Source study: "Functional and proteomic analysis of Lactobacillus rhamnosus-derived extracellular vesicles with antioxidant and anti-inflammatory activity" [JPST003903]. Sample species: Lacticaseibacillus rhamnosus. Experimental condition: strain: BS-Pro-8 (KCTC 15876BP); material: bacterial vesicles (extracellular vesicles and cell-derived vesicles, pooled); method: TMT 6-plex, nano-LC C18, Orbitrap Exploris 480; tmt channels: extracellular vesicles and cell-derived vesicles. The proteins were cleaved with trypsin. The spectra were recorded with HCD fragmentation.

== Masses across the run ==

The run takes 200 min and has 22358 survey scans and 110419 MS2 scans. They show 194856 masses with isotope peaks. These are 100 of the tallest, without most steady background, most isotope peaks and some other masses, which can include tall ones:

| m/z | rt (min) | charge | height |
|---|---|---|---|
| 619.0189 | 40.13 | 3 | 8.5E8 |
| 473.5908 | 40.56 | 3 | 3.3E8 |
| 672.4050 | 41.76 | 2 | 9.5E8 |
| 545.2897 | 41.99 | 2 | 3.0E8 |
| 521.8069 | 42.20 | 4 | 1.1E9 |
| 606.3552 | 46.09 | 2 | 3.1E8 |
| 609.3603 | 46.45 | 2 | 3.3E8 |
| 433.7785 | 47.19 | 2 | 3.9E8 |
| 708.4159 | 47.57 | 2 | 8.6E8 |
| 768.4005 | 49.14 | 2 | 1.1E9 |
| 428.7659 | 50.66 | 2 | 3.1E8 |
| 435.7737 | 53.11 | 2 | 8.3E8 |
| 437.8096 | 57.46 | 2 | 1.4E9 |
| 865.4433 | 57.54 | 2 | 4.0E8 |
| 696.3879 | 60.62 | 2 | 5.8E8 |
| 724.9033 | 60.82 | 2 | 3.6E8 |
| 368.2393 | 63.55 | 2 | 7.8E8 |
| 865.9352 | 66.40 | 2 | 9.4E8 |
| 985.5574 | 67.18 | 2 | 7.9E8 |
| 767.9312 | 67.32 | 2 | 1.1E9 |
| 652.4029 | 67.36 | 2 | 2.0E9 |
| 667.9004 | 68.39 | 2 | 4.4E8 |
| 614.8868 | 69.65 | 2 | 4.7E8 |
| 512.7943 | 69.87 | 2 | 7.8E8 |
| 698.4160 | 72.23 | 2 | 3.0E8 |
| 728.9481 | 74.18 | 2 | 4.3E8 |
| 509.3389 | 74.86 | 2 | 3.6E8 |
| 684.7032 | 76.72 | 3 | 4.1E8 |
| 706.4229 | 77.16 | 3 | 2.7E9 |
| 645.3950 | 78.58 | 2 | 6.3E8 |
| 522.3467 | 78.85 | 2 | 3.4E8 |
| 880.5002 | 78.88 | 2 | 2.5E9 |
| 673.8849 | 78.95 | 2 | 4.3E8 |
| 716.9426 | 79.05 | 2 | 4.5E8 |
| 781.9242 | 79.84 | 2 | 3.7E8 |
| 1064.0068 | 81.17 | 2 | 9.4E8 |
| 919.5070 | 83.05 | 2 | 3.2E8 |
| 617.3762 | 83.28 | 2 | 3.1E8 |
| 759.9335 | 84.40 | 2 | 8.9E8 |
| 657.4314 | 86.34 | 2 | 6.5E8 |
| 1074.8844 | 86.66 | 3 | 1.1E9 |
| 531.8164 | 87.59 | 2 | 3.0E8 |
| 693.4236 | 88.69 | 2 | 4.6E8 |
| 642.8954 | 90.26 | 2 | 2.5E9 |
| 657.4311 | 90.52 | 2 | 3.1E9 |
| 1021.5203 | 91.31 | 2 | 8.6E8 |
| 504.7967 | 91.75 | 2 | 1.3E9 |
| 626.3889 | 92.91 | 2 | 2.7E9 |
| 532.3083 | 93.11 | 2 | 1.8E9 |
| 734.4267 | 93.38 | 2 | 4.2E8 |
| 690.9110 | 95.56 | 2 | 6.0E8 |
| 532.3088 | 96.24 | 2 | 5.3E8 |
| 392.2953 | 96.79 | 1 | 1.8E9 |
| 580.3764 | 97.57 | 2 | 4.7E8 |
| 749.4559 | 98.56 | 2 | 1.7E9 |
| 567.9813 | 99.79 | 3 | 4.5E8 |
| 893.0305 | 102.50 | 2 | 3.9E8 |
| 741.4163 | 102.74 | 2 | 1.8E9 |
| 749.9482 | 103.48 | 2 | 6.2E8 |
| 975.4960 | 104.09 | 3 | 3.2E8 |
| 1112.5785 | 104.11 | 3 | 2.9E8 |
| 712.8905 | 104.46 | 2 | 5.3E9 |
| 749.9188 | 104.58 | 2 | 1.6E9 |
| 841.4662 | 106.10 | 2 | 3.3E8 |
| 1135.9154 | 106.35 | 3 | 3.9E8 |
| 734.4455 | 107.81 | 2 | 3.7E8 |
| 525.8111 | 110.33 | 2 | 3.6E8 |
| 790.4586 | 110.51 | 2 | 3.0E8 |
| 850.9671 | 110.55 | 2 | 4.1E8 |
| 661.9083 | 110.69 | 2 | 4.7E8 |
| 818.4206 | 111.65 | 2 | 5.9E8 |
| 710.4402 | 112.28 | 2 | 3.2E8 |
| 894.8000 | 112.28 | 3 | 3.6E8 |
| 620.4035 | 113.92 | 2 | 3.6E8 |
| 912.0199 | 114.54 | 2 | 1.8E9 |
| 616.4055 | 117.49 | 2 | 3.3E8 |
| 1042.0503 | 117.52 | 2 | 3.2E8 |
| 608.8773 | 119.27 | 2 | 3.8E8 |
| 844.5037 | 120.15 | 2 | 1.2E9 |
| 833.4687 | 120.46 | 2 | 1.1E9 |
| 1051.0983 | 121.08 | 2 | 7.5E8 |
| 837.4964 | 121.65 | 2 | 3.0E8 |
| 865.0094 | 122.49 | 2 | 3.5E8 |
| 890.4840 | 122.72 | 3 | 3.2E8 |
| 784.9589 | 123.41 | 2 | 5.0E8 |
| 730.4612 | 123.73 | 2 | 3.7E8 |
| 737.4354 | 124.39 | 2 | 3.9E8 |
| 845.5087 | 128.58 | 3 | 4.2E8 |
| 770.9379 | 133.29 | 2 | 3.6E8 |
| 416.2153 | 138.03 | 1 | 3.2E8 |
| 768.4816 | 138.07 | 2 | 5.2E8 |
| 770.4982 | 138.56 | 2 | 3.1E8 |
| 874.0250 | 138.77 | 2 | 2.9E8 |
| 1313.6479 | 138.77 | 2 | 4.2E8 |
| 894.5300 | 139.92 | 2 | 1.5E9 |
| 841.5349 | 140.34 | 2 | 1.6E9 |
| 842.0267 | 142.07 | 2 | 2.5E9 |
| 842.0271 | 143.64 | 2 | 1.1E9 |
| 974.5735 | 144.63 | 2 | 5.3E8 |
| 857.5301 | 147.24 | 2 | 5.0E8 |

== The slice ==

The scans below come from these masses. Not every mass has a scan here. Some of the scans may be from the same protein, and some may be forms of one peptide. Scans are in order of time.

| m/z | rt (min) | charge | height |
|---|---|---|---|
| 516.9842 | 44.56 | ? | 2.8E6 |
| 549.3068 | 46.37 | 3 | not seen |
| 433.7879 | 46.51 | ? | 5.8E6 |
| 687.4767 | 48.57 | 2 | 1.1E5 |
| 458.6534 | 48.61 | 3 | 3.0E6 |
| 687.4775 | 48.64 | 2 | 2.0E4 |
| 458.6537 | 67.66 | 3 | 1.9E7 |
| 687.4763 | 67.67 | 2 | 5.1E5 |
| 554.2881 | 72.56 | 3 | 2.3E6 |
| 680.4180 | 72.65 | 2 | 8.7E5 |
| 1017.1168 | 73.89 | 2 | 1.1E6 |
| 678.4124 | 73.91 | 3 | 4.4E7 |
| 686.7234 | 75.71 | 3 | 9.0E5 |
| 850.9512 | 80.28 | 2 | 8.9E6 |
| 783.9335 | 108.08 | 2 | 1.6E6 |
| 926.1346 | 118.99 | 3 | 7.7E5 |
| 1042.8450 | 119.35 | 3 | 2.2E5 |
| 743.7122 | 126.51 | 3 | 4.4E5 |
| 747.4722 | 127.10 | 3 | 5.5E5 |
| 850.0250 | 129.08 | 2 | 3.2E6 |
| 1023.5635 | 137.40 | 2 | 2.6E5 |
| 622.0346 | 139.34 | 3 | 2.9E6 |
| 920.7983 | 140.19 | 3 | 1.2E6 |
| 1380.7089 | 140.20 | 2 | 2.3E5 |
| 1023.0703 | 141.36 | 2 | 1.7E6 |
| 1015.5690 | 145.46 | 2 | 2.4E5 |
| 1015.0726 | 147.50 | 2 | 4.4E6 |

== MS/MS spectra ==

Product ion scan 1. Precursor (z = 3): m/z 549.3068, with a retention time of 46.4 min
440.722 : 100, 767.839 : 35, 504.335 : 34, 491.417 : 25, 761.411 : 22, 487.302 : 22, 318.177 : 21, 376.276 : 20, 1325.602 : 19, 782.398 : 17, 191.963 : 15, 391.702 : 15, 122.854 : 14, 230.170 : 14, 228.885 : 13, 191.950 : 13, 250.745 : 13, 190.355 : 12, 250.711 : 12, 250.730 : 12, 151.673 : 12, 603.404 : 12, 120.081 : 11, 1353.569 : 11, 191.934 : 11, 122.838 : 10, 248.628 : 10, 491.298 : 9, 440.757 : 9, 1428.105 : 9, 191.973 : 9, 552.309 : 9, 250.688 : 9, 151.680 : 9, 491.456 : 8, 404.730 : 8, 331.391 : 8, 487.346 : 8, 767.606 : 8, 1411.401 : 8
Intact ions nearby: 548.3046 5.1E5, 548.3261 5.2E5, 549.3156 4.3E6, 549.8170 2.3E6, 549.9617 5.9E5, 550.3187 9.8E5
Rank 1: [+229.1629]-HGQTEFNVQK[+229.1629]
Confidence: very strong, 99%
Fragment matches: 376.276 -> y1, 504.335 -> y2, 603.404 -> y3, 552.309 -> b3, 782.398 -> b5, 391.702 -> b5++, 487.302 -> y2-NH3, 318.177 -> b4-H2O++, 120.081 -> imm F, 230.170 -> tag ion

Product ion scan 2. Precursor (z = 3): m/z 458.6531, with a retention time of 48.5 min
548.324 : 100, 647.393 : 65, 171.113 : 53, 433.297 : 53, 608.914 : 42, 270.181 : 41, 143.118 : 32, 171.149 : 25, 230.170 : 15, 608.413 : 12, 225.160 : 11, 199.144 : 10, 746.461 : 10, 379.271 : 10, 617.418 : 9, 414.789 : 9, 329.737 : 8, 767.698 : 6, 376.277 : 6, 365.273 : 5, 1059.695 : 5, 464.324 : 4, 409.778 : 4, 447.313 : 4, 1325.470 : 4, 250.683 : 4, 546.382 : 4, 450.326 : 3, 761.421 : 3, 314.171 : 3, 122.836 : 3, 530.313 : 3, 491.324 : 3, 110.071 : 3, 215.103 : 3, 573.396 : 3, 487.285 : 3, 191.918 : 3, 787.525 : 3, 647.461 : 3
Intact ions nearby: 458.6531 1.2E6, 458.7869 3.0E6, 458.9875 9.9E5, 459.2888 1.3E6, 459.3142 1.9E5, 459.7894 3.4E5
Rank 1: [+229.1629]-K[+229.1629]AVAVAK[+229.1629]
Confidence: strong, 90%
Fragment matches: 376.277 -> y1, 447.313 -> y2, 546.382 -> y3, 617.418 -> y4, 787.525 -> y6, 329.737 -> b2++, 379.271 -> b3++, 414.789 -> b4++, 464.324 -> b5++, 491.324 -> b6-NH3++, 230.170 -> tag ion

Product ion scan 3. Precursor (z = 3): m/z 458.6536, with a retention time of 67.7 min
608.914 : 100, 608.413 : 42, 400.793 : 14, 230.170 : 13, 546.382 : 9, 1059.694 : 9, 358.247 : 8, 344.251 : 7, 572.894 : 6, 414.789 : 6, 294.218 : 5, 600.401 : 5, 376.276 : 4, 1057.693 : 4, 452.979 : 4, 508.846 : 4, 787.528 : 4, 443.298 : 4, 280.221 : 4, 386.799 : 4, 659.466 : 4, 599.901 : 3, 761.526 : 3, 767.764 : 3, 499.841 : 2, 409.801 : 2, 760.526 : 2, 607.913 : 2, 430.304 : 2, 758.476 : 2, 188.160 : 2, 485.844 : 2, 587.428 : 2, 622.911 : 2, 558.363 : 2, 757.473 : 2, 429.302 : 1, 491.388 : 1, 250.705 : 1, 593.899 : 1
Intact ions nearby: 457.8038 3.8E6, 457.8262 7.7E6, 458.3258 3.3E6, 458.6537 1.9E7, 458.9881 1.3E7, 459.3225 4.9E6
Same precursor as scan 2, but 19 min later. Recurring here: that scan's b4++, y1, y3 and y6.
Rank 1: [+229.1629]-K[+229.1629]AVAVAK[+229.1629]
Confidence: strong, 90%
Fragment matches: 376.276 -> y1, 546.382 -> y3, 787.528 -> y6, 587.428 -> b1, 294.218 -> b1++, 414.789 -> b4++, 499.841 -> b6++, 429.302 -> y2-H2O, 452.979 -> parent-NH3+++, 230.170 -> tag ion

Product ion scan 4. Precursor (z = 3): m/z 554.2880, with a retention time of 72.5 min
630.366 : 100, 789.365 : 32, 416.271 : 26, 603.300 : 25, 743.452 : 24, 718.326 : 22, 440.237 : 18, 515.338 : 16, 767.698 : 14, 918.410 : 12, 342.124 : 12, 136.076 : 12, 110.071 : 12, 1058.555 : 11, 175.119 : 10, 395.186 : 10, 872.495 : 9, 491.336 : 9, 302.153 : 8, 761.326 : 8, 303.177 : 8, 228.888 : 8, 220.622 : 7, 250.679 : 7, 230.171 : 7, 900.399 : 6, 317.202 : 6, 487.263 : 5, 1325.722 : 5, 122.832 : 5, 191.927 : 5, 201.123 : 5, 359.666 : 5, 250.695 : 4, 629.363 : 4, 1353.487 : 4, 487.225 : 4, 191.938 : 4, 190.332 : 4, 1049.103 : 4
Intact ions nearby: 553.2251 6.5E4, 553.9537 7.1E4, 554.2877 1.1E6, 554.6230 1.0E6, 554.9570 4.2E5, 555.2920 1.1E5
Rank 1: [+229.1629]-SVVDLEADYHQR
Confidence: very strong, 99%
Fragment matches: 175.119 -> y1, 303.177 -> y2, 440.237 -> y3, 220.622 -> y3++, 603.300 -> y4, 302.153 -> y4++, 718.326 -> y5, 359.666 -> y5++, 789.365 -> y6, 395.186 -> y6++, 918.410 -> y7, 317.202 -> b1, 416.271 -> b2, 515.338 -> b3, 630.366 -> b4, 743.452 -> b5, 872.495 -> b6, 1058.555 -> b8, 900.399 -> y7-H2O, 110.071 -> imm H, 136.076 -> imm Y, 230.171 -> tag ion

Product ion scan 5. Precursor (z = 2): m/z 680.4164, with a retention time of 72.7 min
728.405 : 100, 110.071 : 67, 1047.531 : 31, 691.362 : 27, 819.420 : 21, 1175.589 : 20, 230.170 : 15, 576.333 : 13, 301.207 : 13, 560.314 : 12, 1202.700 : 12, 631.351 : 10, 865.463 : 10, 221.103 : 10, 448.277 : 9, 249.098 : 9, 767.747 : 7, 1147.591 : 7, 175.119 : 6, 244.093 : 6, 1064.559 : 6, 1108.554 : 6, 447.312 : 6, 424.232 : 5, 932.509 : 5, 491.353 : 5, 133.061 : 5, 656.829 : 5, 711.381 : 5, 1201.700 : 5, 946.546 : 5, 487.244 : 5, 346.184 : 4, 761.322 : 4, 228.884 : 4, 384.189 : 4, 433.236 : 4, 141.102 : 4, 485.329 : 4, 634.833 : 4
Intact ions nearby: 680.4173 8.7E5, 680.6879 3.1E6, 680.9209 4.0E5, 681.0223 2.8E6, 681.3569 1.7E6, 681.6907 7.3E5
Rank 1: [+229.1629]-AIAVEAEAK[+229.1629]
Confidence: strong, 85%
Next best: [+229.1629]-ALAADDVVK[+229.1629] - very weak, 5%
Different peptides fit this precursor.
Fragment matches for the leading candidate: 447.312 -> y2, 946.546 -> y7, 301.207 -> b1, 485.329 -> b3, 230.170 -> tag ion
Probable co-eluting peptide: [+229.1629]-AFQDQLDQHPASGALGR, charge 3, m/z 680.69; its peaks: 175.119 -> y1, 448.277 -> b2, 560.314 -> y6, 576.333 -> b3, 631.351 -> y7, 691.362 -> b4, 728.405 -> y8, 819.420 -> b5, 865.463 -> y9, 932.509 -> b6, 1047.531 -> b7, 1108.554 -> y11, 1175.589 -> b8

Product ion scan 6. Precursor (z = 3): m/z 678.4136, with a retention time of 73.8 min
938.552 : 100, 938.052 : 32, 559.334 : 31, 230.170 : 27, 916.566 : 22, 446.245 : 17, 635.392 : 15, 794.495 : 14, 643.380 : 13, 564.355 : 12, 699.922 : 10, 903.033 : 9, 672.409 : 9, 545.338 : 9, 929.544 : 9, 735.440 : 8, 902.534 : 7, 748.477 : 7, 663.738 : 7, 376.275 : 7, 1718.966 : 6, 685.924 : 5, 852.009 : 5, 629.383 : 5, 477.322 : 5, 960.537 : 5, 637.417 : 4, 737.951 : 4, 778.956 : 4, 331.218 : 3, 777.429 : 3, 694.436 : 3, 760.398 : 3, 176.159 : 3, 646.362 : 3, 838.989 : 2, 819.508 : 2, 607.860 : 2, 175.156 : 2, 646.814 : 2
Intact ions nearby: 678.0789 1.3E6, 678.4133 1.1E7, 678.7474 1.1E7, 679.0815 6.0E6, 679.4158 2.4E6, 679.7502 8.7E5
Rank 1: [+229.1629]-TDLSNK[+229.1629]PALASTK[+229.1629]
Confidence: very strong, 99%
Fragment matches: 376.275 -> y1, 477.322 -> y2, 564.355 -> y3, 635.392 -> y4, 748.477 -> y5, 819.508 -> y6, 916.566 -> y7, 637.417 -> y8++, 694.436 -> y9++, 737.951 -> y10++, 794.495 -> y11++, 852.009 -> y12++, 331.218 -> b1, 446.245 -> b2, 559.334 -> b3, 646.362 -> b4, 760.398 -> b5, 607.860 -> b7++, 643.380 -> b8++, 699.922 -> b9++, 735.440 -> b10++, 778.956 -> b11++, 685.924 -> y9-NH3++, 672.409 -> parent-H2O+++, 230.170 -> tag ion

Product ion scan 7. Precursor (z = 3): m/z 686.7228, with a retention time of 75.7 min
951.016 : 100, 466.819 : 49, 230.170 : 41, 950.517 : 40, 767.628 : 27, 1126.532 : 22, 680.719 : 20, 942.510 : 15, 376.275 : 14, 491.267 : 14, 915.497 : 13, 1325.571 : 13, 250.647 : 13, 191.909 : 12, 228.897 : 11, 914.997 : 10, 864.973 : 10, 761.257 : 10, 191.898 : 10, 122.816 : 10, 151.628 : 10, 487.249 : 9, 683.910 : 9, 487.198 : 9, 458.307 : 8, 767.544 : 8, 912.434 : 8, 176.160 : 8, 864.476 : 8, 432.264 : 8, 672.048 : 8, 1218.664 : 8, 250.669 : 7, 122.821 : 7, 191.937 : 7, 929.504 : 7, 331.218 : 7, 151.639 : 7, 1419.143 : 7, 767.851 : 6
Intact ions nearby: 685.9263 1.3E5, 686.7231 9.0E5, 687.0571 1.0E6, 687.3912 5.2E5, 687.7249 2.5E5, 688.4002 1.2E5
Rank 1: [+229.1629]-TTMEGYVDQAK[+229.1629]K[+229.1629]
Confidence: very strong, 99%
Fragment matches: 376.275 -> y1, 466.819 -> y4++, 683.910 -> y8++, 864.476 -> y11++, 331.218 -> b1, 432.264 -> b2, 912.434 -> b6, 1126.532 -> b8, 458.307 -> y4-NH3++, 680.719 -> parent-H2O+++, 230.170 -> tag ion, 864.973 -> y11++ isotope

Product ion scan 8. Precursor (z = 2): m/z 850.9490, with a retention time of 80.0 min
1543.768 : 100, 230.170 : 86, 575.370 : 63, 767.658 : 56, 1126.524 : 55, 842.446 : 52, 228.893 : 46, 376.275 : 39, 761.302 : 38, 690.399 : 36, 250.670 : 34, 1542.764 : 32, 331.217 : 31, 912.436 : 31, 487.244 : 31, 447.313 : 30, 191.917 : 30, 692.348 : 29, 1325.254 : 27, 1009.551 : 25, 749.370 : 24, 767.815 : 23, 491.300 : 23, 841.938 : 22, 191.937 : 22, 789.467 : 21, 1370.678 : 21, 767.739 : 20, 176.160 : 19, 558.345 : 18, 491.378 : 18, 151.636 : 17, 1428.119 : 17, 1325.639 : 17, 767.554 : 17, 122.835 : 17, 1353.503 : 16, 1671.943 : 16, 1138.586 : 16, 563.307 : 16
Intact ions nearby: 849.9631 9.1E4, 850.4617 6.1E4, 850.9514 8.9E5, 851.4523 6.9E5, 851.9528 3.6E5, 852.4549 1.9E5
Compared with scan 7, the neutral mass is about 357.26 Da lighter. The peaks in common include scan 7's b1, b6, b8 and y1.
Rank 1: [+229.1629]-TTMEGYVDQAK[+229.1629]
Confidence: very strong, 99%
Fragment matches: 376.275 -> y1, 447.313 -> y2, 575.370 -> y3, 690.399 -> y4, 789.467 -> y5, 1009.551 -> y7, 1138.586 -> y8, 1370.678 -> y10, 331.217 -> b1, 563.307 -> b3, 692.348 -> b4, 749.370 -> b5, 912.436 -> b6, 1126.524 -> b8, 558.345 -> y3-NH3, 841.938 -> parent-H2O++, 230.170 -> tag ion

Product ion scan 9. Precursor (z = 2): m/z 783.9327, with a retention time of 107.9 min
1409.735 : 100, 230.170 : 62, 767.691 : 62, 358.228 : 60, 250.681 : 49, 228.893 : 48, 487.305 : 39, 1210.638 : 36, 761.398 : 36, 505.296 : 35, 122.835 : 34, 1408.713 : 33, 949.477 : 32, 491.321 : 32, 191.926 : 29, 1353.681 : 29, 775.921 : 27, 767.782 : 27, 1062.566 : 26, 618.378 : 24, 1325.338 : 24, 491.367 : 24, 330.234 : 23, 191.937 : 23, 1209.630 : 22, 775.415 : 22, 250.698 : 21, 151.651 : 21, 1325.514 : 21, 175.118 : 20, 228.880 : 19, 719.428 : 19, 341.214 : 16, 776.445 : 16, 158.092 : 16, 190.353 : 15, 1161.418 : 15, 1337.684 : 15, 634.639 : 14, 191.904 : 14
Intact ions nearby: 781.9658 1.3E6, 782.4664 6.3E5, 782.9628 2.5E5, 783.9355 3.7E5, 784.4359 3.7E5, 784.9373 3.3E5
Rank 1: [+229.1629]-QFLTGFGQQVGR
Confidence: very strong, 99%
Fragment matches: 175.118 -> y1, 949.477 -> y9, 1062.566 -> y10, 1209.630 -> y11, 358.228 -> b1, 505.296 -> b2, 618.378 -> b3, 719.428 -> b4, 776.445 -> b5, 158.092 -> y1-NH3, 330.234 -> a1, 775.415 -> parent-NH3++, 230.170 -> tag ion, 775.921 -> parent-NH3++ isotope

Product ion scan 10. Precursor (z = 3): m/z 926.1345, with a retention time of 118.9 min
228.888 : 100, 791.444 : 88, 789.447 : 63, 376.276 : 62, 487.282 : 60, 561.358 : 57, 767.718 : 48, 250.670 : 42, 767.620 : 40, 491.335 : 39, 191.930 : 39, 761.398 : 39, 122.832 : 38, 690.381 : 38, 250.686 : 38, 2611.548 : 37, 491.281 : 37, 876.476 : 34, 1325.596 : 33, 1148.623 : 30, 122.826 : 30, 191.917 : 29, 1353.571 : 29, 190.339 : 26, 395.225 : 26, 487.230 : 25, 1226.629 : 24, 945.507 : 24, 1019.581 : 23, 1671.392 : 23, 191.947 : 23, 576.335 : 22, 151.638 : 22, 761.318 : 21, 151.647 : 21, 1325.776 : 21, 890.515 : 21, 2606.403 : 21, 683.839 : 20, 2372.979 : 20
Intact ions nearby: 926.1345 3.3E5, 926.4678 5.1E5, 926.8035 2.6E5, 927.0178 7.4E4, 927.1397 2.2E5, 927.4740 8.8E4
Rank 1: [+229.1629]-AFQNVSSFDSAM[+15.9949]VEQVTENAK[+229.1629]
Confidence: strong, 90%
Fragment matches: 376.276 -> y1, 561.358 -> y3, 791.444 -> y5, 890.515 -> y6, 576.335 -> b3, 690.381 -> b4, 789.447 -> b5, 876.476 -> b6, 945.507 -> b7-H2O

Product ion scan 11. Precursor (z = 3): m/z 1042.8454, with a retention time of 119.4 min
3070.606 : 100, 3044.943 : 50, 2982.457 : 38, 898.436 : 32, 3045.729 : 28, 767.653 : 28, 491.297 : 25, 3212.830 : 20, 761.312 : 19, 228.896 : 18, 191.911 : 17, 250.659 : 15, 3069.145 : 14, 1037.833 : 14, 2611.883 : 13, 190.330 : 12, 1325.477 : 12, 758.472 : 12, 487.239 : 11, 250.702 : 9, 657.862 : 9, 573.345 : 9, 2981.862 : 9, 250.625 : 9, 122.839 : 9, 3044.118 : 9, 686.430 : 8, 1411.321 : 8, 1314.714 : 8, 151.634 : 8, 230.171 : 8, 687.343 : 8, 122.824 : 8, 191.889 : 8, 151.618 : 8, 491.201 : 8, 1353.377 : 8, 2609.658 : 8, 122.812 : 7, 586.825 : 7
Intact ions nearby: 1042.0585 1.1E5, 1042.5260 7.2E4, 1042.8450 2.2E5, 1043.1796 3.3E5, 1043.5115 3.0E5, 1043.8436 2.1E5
Rank 1: [+229.1629]-EITLAQTADAAFAANMDQHPNPAETNR
Confidence: weak, 60%
Fragment matches: 687.343 -> y6, 898.436 -> y8, 573.345 -> b3, 686.430 -> b4, 1314.714 -> b11, 230.171 -> tag ion

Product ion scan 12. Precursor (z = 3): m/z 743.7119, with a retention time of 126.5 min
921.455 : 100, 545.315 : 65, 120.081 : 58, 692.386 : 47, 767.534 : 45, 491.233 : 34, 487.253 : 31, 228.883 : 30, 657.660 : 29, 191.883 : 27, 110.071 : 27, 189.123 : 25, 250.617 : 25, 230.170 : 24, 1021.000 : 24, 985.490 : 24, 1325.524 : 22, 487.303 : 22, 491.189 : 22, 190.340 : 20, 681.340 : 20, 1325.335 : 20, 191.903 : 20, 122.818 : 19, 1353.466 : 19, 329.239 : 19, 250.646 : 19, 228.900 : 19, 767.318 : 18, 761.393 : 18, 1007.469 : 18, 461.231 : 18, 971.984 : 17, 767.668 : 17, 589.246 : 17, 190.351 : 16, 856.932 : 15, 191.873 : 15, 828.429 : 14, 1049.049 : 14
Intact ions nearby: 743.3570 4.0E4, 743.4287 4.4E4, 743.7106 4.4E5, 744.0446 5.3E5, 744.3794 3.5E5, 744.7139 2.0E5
Rank 1: [+229.1629]-VTDFNDLSFLHHGQEALG
Confidence: strong, 90%
Fragment matches: 189.123 -> y2, 329.239 -> b1, 545.315 -> b3, 692.386 -> b4, 921.455 -> b6, 828.429 -> b12++, 856.932 -> b13++, 985.490 -> b15++, 1021.000 -> b16++, 110.071 -> imm H, 120.081 -> imm F, 230.170 -> tag ion

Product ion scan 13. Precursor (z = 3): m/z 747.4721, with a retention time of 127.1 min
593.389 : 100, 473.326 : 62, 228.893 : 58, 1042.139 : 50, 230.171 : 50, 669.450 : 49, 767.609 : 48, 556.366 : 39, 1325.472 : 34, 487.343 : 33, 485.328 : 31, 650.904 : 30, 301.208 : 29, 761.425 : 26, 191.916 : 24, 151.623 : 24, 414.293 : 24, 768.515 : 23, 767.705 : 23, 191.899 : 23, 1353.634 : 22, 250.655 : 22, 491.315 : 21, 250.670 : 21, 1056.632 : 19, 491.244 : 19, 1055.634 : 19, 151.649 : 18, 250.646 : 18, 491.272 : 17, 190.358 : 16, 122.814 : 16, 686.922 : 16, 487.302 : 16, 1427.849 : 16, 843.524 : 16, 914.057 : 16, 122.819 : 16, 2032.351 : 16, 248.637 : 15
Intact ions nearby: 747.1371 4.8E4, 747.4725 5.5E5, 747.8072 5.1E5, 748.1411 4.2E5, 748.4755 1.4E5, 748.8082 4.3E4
Rank 1: [+229.1629]-ALAALVTAN[+0.9840]GGQIK[+229.1629]PK[+229.1629]
Confidence: very strong, 99%
Fragment matches: 473.326 -> y2, 593.389 -> y7++, 650.904 -> y8++, 914.057 -> y14++, 301.208 -> b1, 414.293 -> b2, 485.328 -> b3, 556.366 -> b4, 669.450 -> b5, 768.515 -> b6, 1055.634 -> b9, 230.171 -> tag ion, 1056.632 -> b9 isotope

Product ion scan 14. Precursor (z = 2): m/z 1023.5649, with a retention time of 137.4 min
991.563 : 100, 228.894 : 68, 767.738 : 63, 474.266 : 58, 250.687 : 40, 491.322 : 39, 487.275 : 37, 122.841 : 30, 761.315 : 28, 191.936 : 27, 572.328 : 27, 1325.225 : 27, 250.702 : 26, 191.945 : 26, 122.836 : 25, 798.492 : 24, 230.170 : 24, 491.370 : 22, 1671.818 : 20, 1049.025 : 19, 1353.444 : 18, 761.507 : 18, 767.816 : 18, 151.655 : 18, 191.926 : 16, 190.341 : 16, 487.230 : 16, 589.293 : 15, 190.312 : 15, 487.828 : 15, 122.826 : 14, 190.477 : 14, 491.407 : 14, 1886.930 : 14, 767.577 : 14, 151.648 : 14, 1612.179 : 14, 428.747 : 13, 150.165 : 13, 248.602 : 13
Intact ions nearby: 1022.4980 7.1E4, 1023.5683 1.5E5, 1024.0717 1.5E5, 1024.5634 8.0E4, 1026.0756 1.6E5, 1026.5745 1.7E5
Rank 1: [+229.1629]-NIDLIM[+15.9949]IGATGLN[+0.9840]AVER
Confidence: weak, 45%
Fragment matches: 474.266 -> y4, 589.293 -> y5, 572.328 -> b3, 798.492 -> b5, 991.563 -> parent-CH4SO++, 230.170 -> tag ion

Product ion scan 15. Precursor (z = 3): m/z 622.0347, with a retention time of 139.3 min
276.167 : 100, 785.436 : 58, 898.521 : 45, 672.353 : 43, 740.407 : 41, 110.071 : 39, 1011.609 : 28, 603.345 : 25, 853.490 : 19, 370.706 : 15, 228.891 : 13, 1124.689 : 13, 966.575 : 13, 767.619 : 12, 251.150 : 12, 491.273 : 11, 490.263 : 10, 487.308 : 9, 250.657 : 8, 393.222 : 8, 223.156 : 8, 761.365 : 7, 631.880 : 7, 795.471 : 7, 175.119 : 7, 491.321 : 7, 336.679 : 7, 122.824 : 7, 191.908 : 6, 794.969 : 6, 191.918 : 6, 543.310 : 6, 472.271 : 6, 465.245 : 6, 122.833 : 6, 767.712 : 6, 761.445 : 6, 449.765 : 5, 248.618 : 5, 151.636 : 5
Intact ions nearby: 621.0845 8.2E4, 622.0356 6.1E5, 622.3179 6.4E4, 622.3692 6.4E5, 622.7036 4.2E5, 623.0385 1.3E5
Rank 1: [+229.1629]-NQAELILIHIVDTR
Confidence: very strong, 99%
Fragment matches: 175.119 -> y1, 276.167 -> y2, 490.263 -> y4, 603.345 -> y5, 740.407 -> y6, 370.706 -> y6++, 853.490 -> y7, 966.575 -> y8, 472.271 -> b2, 543.310 -> b3, 672.353 -> b4, 785.436 -> b5, 898.521 -> b6, 1011.609 -> b7, 1124.689 -> b8, 794.969 -> b12++, 223.156 -> int(IH-CO), 251.150 -> int(IH), 465.245 -> int(HIVD), 110.071 -> imm H, 795.471 -> b12++ isotope

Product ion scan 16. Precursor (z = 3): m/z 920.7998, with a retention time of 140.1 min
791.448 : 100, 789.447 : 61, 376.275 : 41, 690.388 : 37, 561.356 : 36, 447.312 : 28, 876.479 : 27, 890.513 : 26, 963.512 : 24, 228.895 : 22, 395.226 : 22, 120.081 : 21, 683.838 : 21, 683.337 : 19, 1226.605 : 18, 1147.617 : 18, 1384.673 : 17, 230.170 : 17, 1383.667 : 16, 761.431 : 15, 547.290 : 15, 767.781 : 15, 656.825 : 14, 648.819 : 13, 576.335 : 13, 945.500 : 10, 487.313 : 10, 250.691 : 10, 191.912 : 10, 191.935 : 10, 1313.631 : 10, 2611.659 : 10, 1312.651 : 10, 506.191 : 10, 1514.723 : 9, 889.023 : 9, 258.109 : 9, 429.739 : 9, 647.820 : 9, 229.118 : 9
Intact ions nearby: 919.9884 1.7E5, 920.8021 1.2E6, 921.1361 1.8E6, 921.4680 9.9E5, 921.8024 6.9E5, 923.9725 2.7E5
Against scan 10, the neutral mass is about 16.00 Da lighter. Shared peaks include that scan's b3, b4, b5, b6, y1, y3, y5 and y6.
Rank 1: [+229.1629]-AFQNVSSFDSAMVEQVTENAK[+229.1629]
Confidence: very strong, 99%
Fragment matches: 376.275 -> y1, 447.312 -> y2, 561.356 -> y3, 791.448 -> y5, 890.513 -> y6, 1147.617 -> y8, 576.335 -> b3, 690.388 -> b4, 789.447 -> b5, 876.479 -> b6, 963.512 -> b7, 1312.651 -> b10, 1383.667 -> b11, 1514.723 -> b12, 945.500 -> b7-H2O, 229.118 -> int(VE), 258.109 -> int(EQ), 120.081 -> imm F, 230.170 -> tag ion, 1384.673 -> b11 isotope

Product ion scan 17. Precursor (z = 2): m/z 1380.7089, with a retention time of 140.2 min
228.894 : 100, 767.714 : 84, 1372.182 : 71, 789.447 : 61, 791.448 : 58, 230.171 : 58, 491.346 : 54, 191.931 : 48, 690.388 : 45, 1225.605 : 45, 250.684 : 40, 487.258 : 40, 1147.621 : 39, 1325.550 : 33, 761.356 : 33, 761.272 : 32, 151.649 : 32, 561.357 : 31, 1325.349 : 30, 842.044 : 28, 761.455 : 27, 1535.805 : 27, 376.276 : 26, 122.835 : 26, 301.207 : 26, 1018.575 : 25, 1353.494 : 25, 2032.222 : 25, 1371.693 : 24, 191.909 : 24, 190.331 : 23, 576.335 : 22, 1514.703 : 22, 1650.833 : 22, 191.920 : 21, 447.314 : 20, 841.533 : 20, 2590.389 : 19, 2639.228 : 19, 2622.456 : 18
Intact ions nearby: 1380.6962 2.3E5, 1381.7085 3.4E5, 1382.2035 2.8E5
Same neutral mass as scan 16, in a different charge state and at about the same time. Recurring here: that scan's b3, b5, b12, y1, y2, y3, y5 and y8.
Rank 1: [+229.1629]-AFQNVSSFDSAMVEQVTENAK[+229.1629]
Confidence: very strong, 99%
Fragment matches: 376.276 -> y1, 447.314 -> y2, 561.357 -> y3, 791.448 -> y5, 1018.575 -> y7, 1147.621 -> y8, 1535.805 -> y12, 1650.833 -> y13, 301.207 -> b1, 576.335 -> b3, 789.447 -> b5, 1225.605 -> b9, 1514.703 -> b12, 761.455 -> a5, 1371.693 -> parent-H2O++, 1372.182 -> parent-NH3++, 230.171 -> tag ion

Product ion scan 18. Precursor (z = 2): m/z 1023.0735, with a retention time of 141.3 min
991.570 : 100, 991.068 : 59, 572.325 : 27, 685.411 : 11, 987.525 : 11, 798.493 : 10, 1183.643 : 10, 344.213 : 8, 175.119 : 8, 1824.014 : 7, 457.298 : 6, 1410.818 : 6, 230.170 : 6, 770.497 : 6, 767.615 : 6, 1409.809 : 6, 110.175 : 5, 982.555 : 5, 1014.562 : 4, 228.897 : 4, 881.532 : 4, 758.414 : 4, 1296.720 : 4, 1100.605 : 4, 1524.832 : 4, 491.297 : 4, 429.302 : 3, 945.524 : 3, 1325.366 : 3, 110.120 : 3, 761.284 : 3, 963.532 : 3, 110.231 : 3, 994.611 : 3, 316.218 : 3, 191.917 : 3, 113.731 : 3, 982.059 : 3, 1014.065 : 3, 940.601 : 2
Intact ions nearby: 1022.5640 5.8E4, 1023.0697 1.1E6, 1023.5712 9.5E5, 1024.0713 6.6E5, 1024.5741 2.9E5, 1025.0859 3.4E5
Rank 1: [+229.1629]-NIDLIM[+15.9949]IGATGLNAVER
Confidence: very strong, 99%
Fragment matches: 175.119 -> y1, 758.414 -> y7, 987.525 -> y10, 1100.605 -> y11, 344.213 -> b1, 457.298 -> b2, 572.325 -> b3, 685.411 -> b4, 798.493 -> b5, 945.524 -> b6, 1183.643 -> y12-CH4SO, 1296.720 -> y13-CH4SO, 1409.809 -> y14-CH4SO, 1524.832 -> y15-CH4SO, 881.532 -> b6-CH4SO, 994.611 -> b7-CH4SO, 316.218 -> a1, 429.302 -> a2, 770.497 -> a5, 991.068 -> parent-CH4SO++, 1014.065 -> parent-H2O++, 1014.562 -> parent-NH3++, 230.170 -> tag ion, 991.570 -> parent-CH4SO++ isotope, 1410.818 -> y14-CH4SO isotope

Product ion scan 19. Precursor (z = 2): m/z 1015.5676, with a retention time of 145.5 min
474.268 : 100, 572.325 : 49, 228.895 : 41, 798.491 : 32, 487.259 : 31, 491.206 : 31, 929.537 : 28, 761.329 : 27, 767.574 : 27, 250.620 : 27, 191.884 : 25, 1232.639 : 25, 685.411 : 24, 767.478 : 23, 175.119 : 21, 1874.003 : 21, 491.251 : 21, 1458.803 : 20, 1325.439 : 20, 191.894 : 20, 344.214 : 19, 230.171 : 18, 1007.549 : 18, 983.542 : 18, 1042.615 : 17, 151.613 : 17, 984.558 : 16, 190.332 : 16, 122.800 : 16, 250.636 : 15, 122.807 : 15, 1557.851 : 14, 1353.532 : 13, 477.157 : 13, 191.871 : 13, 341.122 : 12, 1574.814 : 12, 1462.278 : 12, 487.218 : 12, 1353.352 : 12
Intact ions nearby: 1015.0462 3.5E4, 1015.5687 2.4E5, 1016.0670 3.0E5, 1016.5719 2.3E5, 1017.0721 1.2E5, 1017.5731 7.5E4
Compared with scan 18, the neutral mass is about 15.01 Da lighter. Shared peaks include that scan's b1, b3, b4, b5 and y1.
Rank 1: [+229.1629]-NIDLIMIGATGLN[+0.9840]AVER
Confidence: strong, 90%
Fragment matches: 175.119 -> y1, 474.268 -> y4, 1232.639 -> y12, 1458.803 -> y14, 344.214 -> b1, 572.325 -> b3, 685.411 -> b4, 798.491 -> b5, 929.537 -> b6, 1042.615 -> b7, 230.171 -> tag ion

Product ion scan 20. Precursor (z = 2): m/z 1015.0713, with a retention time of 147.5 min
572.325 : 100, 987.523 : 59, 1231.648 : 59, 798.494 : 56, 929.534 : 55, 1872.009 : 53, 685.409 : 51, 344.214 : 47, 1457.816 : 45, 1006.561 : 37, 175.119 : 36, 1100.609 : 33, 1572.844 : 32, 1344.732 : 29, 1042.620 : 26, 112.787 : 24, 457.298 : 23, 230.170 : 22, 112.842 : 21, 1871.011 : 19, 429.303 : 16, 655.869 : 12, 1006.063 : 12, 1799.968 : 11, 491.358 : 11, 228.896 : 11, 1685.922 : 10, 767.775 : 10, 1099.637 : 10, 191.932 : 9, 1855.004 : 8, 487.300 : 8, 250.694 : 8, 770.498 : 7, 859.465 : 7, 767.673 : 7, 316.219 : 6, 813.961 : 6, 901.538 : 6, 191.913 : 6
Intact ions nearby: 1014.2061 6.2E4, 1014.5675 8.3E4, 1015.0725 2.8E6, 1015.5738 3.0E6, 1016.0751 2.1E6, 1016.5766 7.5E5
Compared with scan 19, the neutral mass is about 0.99 Da lighter. Shared peaks include that scan's b1, b3, b4, b5, b6, b7 and y1. Shifted by that mass: scan 19's y12 to 1231.648, y14 to 1457.816.
Rank 1: [+229.1629]-NIDLIMIGATGLNAVER
Confidence: very strong, 99%
Fragment matches: 175.119 -> y1, 859.465 -> y8, 987.523 -> y10, 1100.609 -> y11, 1231.648 -> y12, 1344.732 -> y13, 1457.816 -> y14, 1572.844 -> y15, 1685.922 -> y16, 344.214 -> b1, 457.298 -> b2, 572.325 -> b3, 685.409 -> b4, 798.494 -> b5, 929.534 -> b6, 1042.620 -> b7, 1099.637 -> b8, 316.219 -> a1, 429.303 -> a2, 770.498 -> a5, 901.538 -> a6, 1006.063 -> parent-H2O++, 1006.561 -> parent-NH3++, 230.170 -> tag ion

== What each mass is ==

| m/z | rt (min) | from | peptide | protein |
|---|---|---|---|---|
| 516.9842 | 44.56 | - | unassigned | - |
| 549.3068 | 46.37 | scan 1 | [+229.1629]-HGQTEFNVQK[+229.1629] | Histidine phosphatase family protein (A0AAP8J012) |
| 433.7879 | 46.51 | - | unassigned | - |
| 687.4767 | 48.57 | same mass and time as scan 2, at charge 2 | [+229.1629]-K[+229.1629]AVAVAK[+229.1629] | Universal stress protein (A0A0D6U733) |
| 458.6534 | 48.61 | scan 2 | [+229.1629]-K[+229.1629]AVAVAK[+229.1629] | Universal stress protein (A0A0D6U733) |
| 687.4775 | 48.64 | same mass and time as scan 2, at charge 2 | [+229.1629]-K[+229.1629]AVAVAK[+229.1629] | Universal stress protein (A0A0D6U733) |
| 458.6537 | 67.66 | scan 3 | [+229.1629]-K[+229.1629]AVAVAK[+229.1629] | Universal stress protein (A0A0D6U733) |
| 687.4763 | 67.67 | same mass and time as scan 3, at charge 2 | [+229.1629]-K[+229.1629]AVAVAK[+229.1629] | Universal stress protein (A0A0D6U733) |
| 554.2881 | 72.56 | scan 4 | [+229.1629]-SVVDLEADYHQR | HAD family hydrolase (A0A508Z2H3) |
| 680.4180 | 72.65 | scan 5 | [+229.1629]-AIAVEAEAK[+229.1629] | Histidine phosphatase family protein (A0AAP8J012) |
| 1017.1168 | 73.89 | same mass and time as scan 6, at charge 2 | [+229.1629]-TDLSNK[+229.1629]PALASTK[+229.1629] | Universal stress protein (A0A0D6U733) |
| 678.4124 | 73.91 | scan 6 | [+229.1629]-TDLSNK[+229.1629]PALASTK[+229.1629] | Universal stress protein (A0A0D6U733) |
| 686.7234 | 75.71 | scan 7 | [+229.1629]-TTMEGYVDQAK[+229.1629]K[+229.1629] | Universal stress protein (A0A0D6U733) |
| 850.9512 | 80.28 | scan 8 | [+229.1629]-TTMEGYVDQAK[+229.1629] | Universal stress protein (A0A0D6U733) |
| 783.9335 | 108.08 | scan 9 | [+229.1629]-QFLTGFGQQVGR | HAD family hydrolase (A0A508Z2H3) |
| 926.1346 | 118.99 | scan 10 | [+229.1629]-AFQNVSSFDSAM[+15.9949]VEQVTENAK[+229.1629] | Universal stress protein (A0A0D6U733) |
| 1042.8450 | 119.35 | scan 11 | [+229.1629]-EITLAQTADAAFAANMDQHPNPAETNR (uncertain) | Histidine phosphatase family protein (A0AAP8J012), if the peptide is right |
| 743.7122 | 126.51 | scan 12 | [+229.1629]-VTDFNDLSFLHHGQEALG | Histidine phosphatase family protein (A0AAP8J012) |
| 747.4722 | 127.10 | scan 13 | [+229.1629]-ALAALVTAN[+0.9840]GGQIK[+229.1629]PK[+229.1629] | HAD family hydrolase (A0A508Z2H3) |
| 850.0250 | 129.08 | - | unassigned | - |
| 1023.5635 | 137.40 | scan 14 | [+229.1629]-NIDLIM[+15.9949]IGATGLN[+0.9840]AVER (only a guess) | Universal stress protein (A0A0D6U733), if the peptide is right |
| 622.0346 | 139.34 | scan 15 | [+229.1629]-NQAELILIHIVDTR | Universal stress protein (A0A0D6U733) |
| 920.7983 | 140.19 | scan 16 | [+229.1629]-AFQNVSSFDSAMVEQVTENAK[+229.1629] | Universal stress protein (A0A0D6U733) |
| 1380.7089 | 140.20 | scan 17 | [+229.1629]-AFQNVSSFDSAMVEQVTENAK[+229.1629] | Universal stress protein (A0A0D6U733) |
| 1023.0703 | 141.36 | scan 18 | [+229.1629]-NIDLIM[+15.9949]IGATGLNAVER | Universal stress protein (A0A0D6U733) |
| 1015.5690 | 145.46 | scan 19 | [+229.1629]-NIDLIMIGATGLN[+0.9840]AVER | Universal stress protein (A0A0D6U733) |
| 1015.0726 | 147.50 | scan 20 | [+229.1629]-NIDLIMIGATGLNAVER | Universal stress protein (A0A0D6U733) |

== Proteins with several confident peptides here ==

- Scans 1, 5 and 12: 3 peptides of Histidine phosphatase family protein (CYJ91_10990, A0AAP8J012). These scans cover residues 9-18, 156-164 and 212-229 of its 229 residues. Scan 11 may belong here too.
- Scans 2, 3, 6, 7, 8, 10, 15, 16, 17, 18, 19 and 20: 7 peptides of Universal stress protein (BWR10_05655, A0A0D6U733). These scans cover residues 24-30, 32-78, 106-122 and 145-157 of its 166 residues. Scan 14 may belong here too.
- Scans 4, 9 and 13: 3 peptides of HAD family hydrolase (E6L36_07000, A0A508Z2H3). These scans cover residues 23-38 and 51-74 of its 208 residues.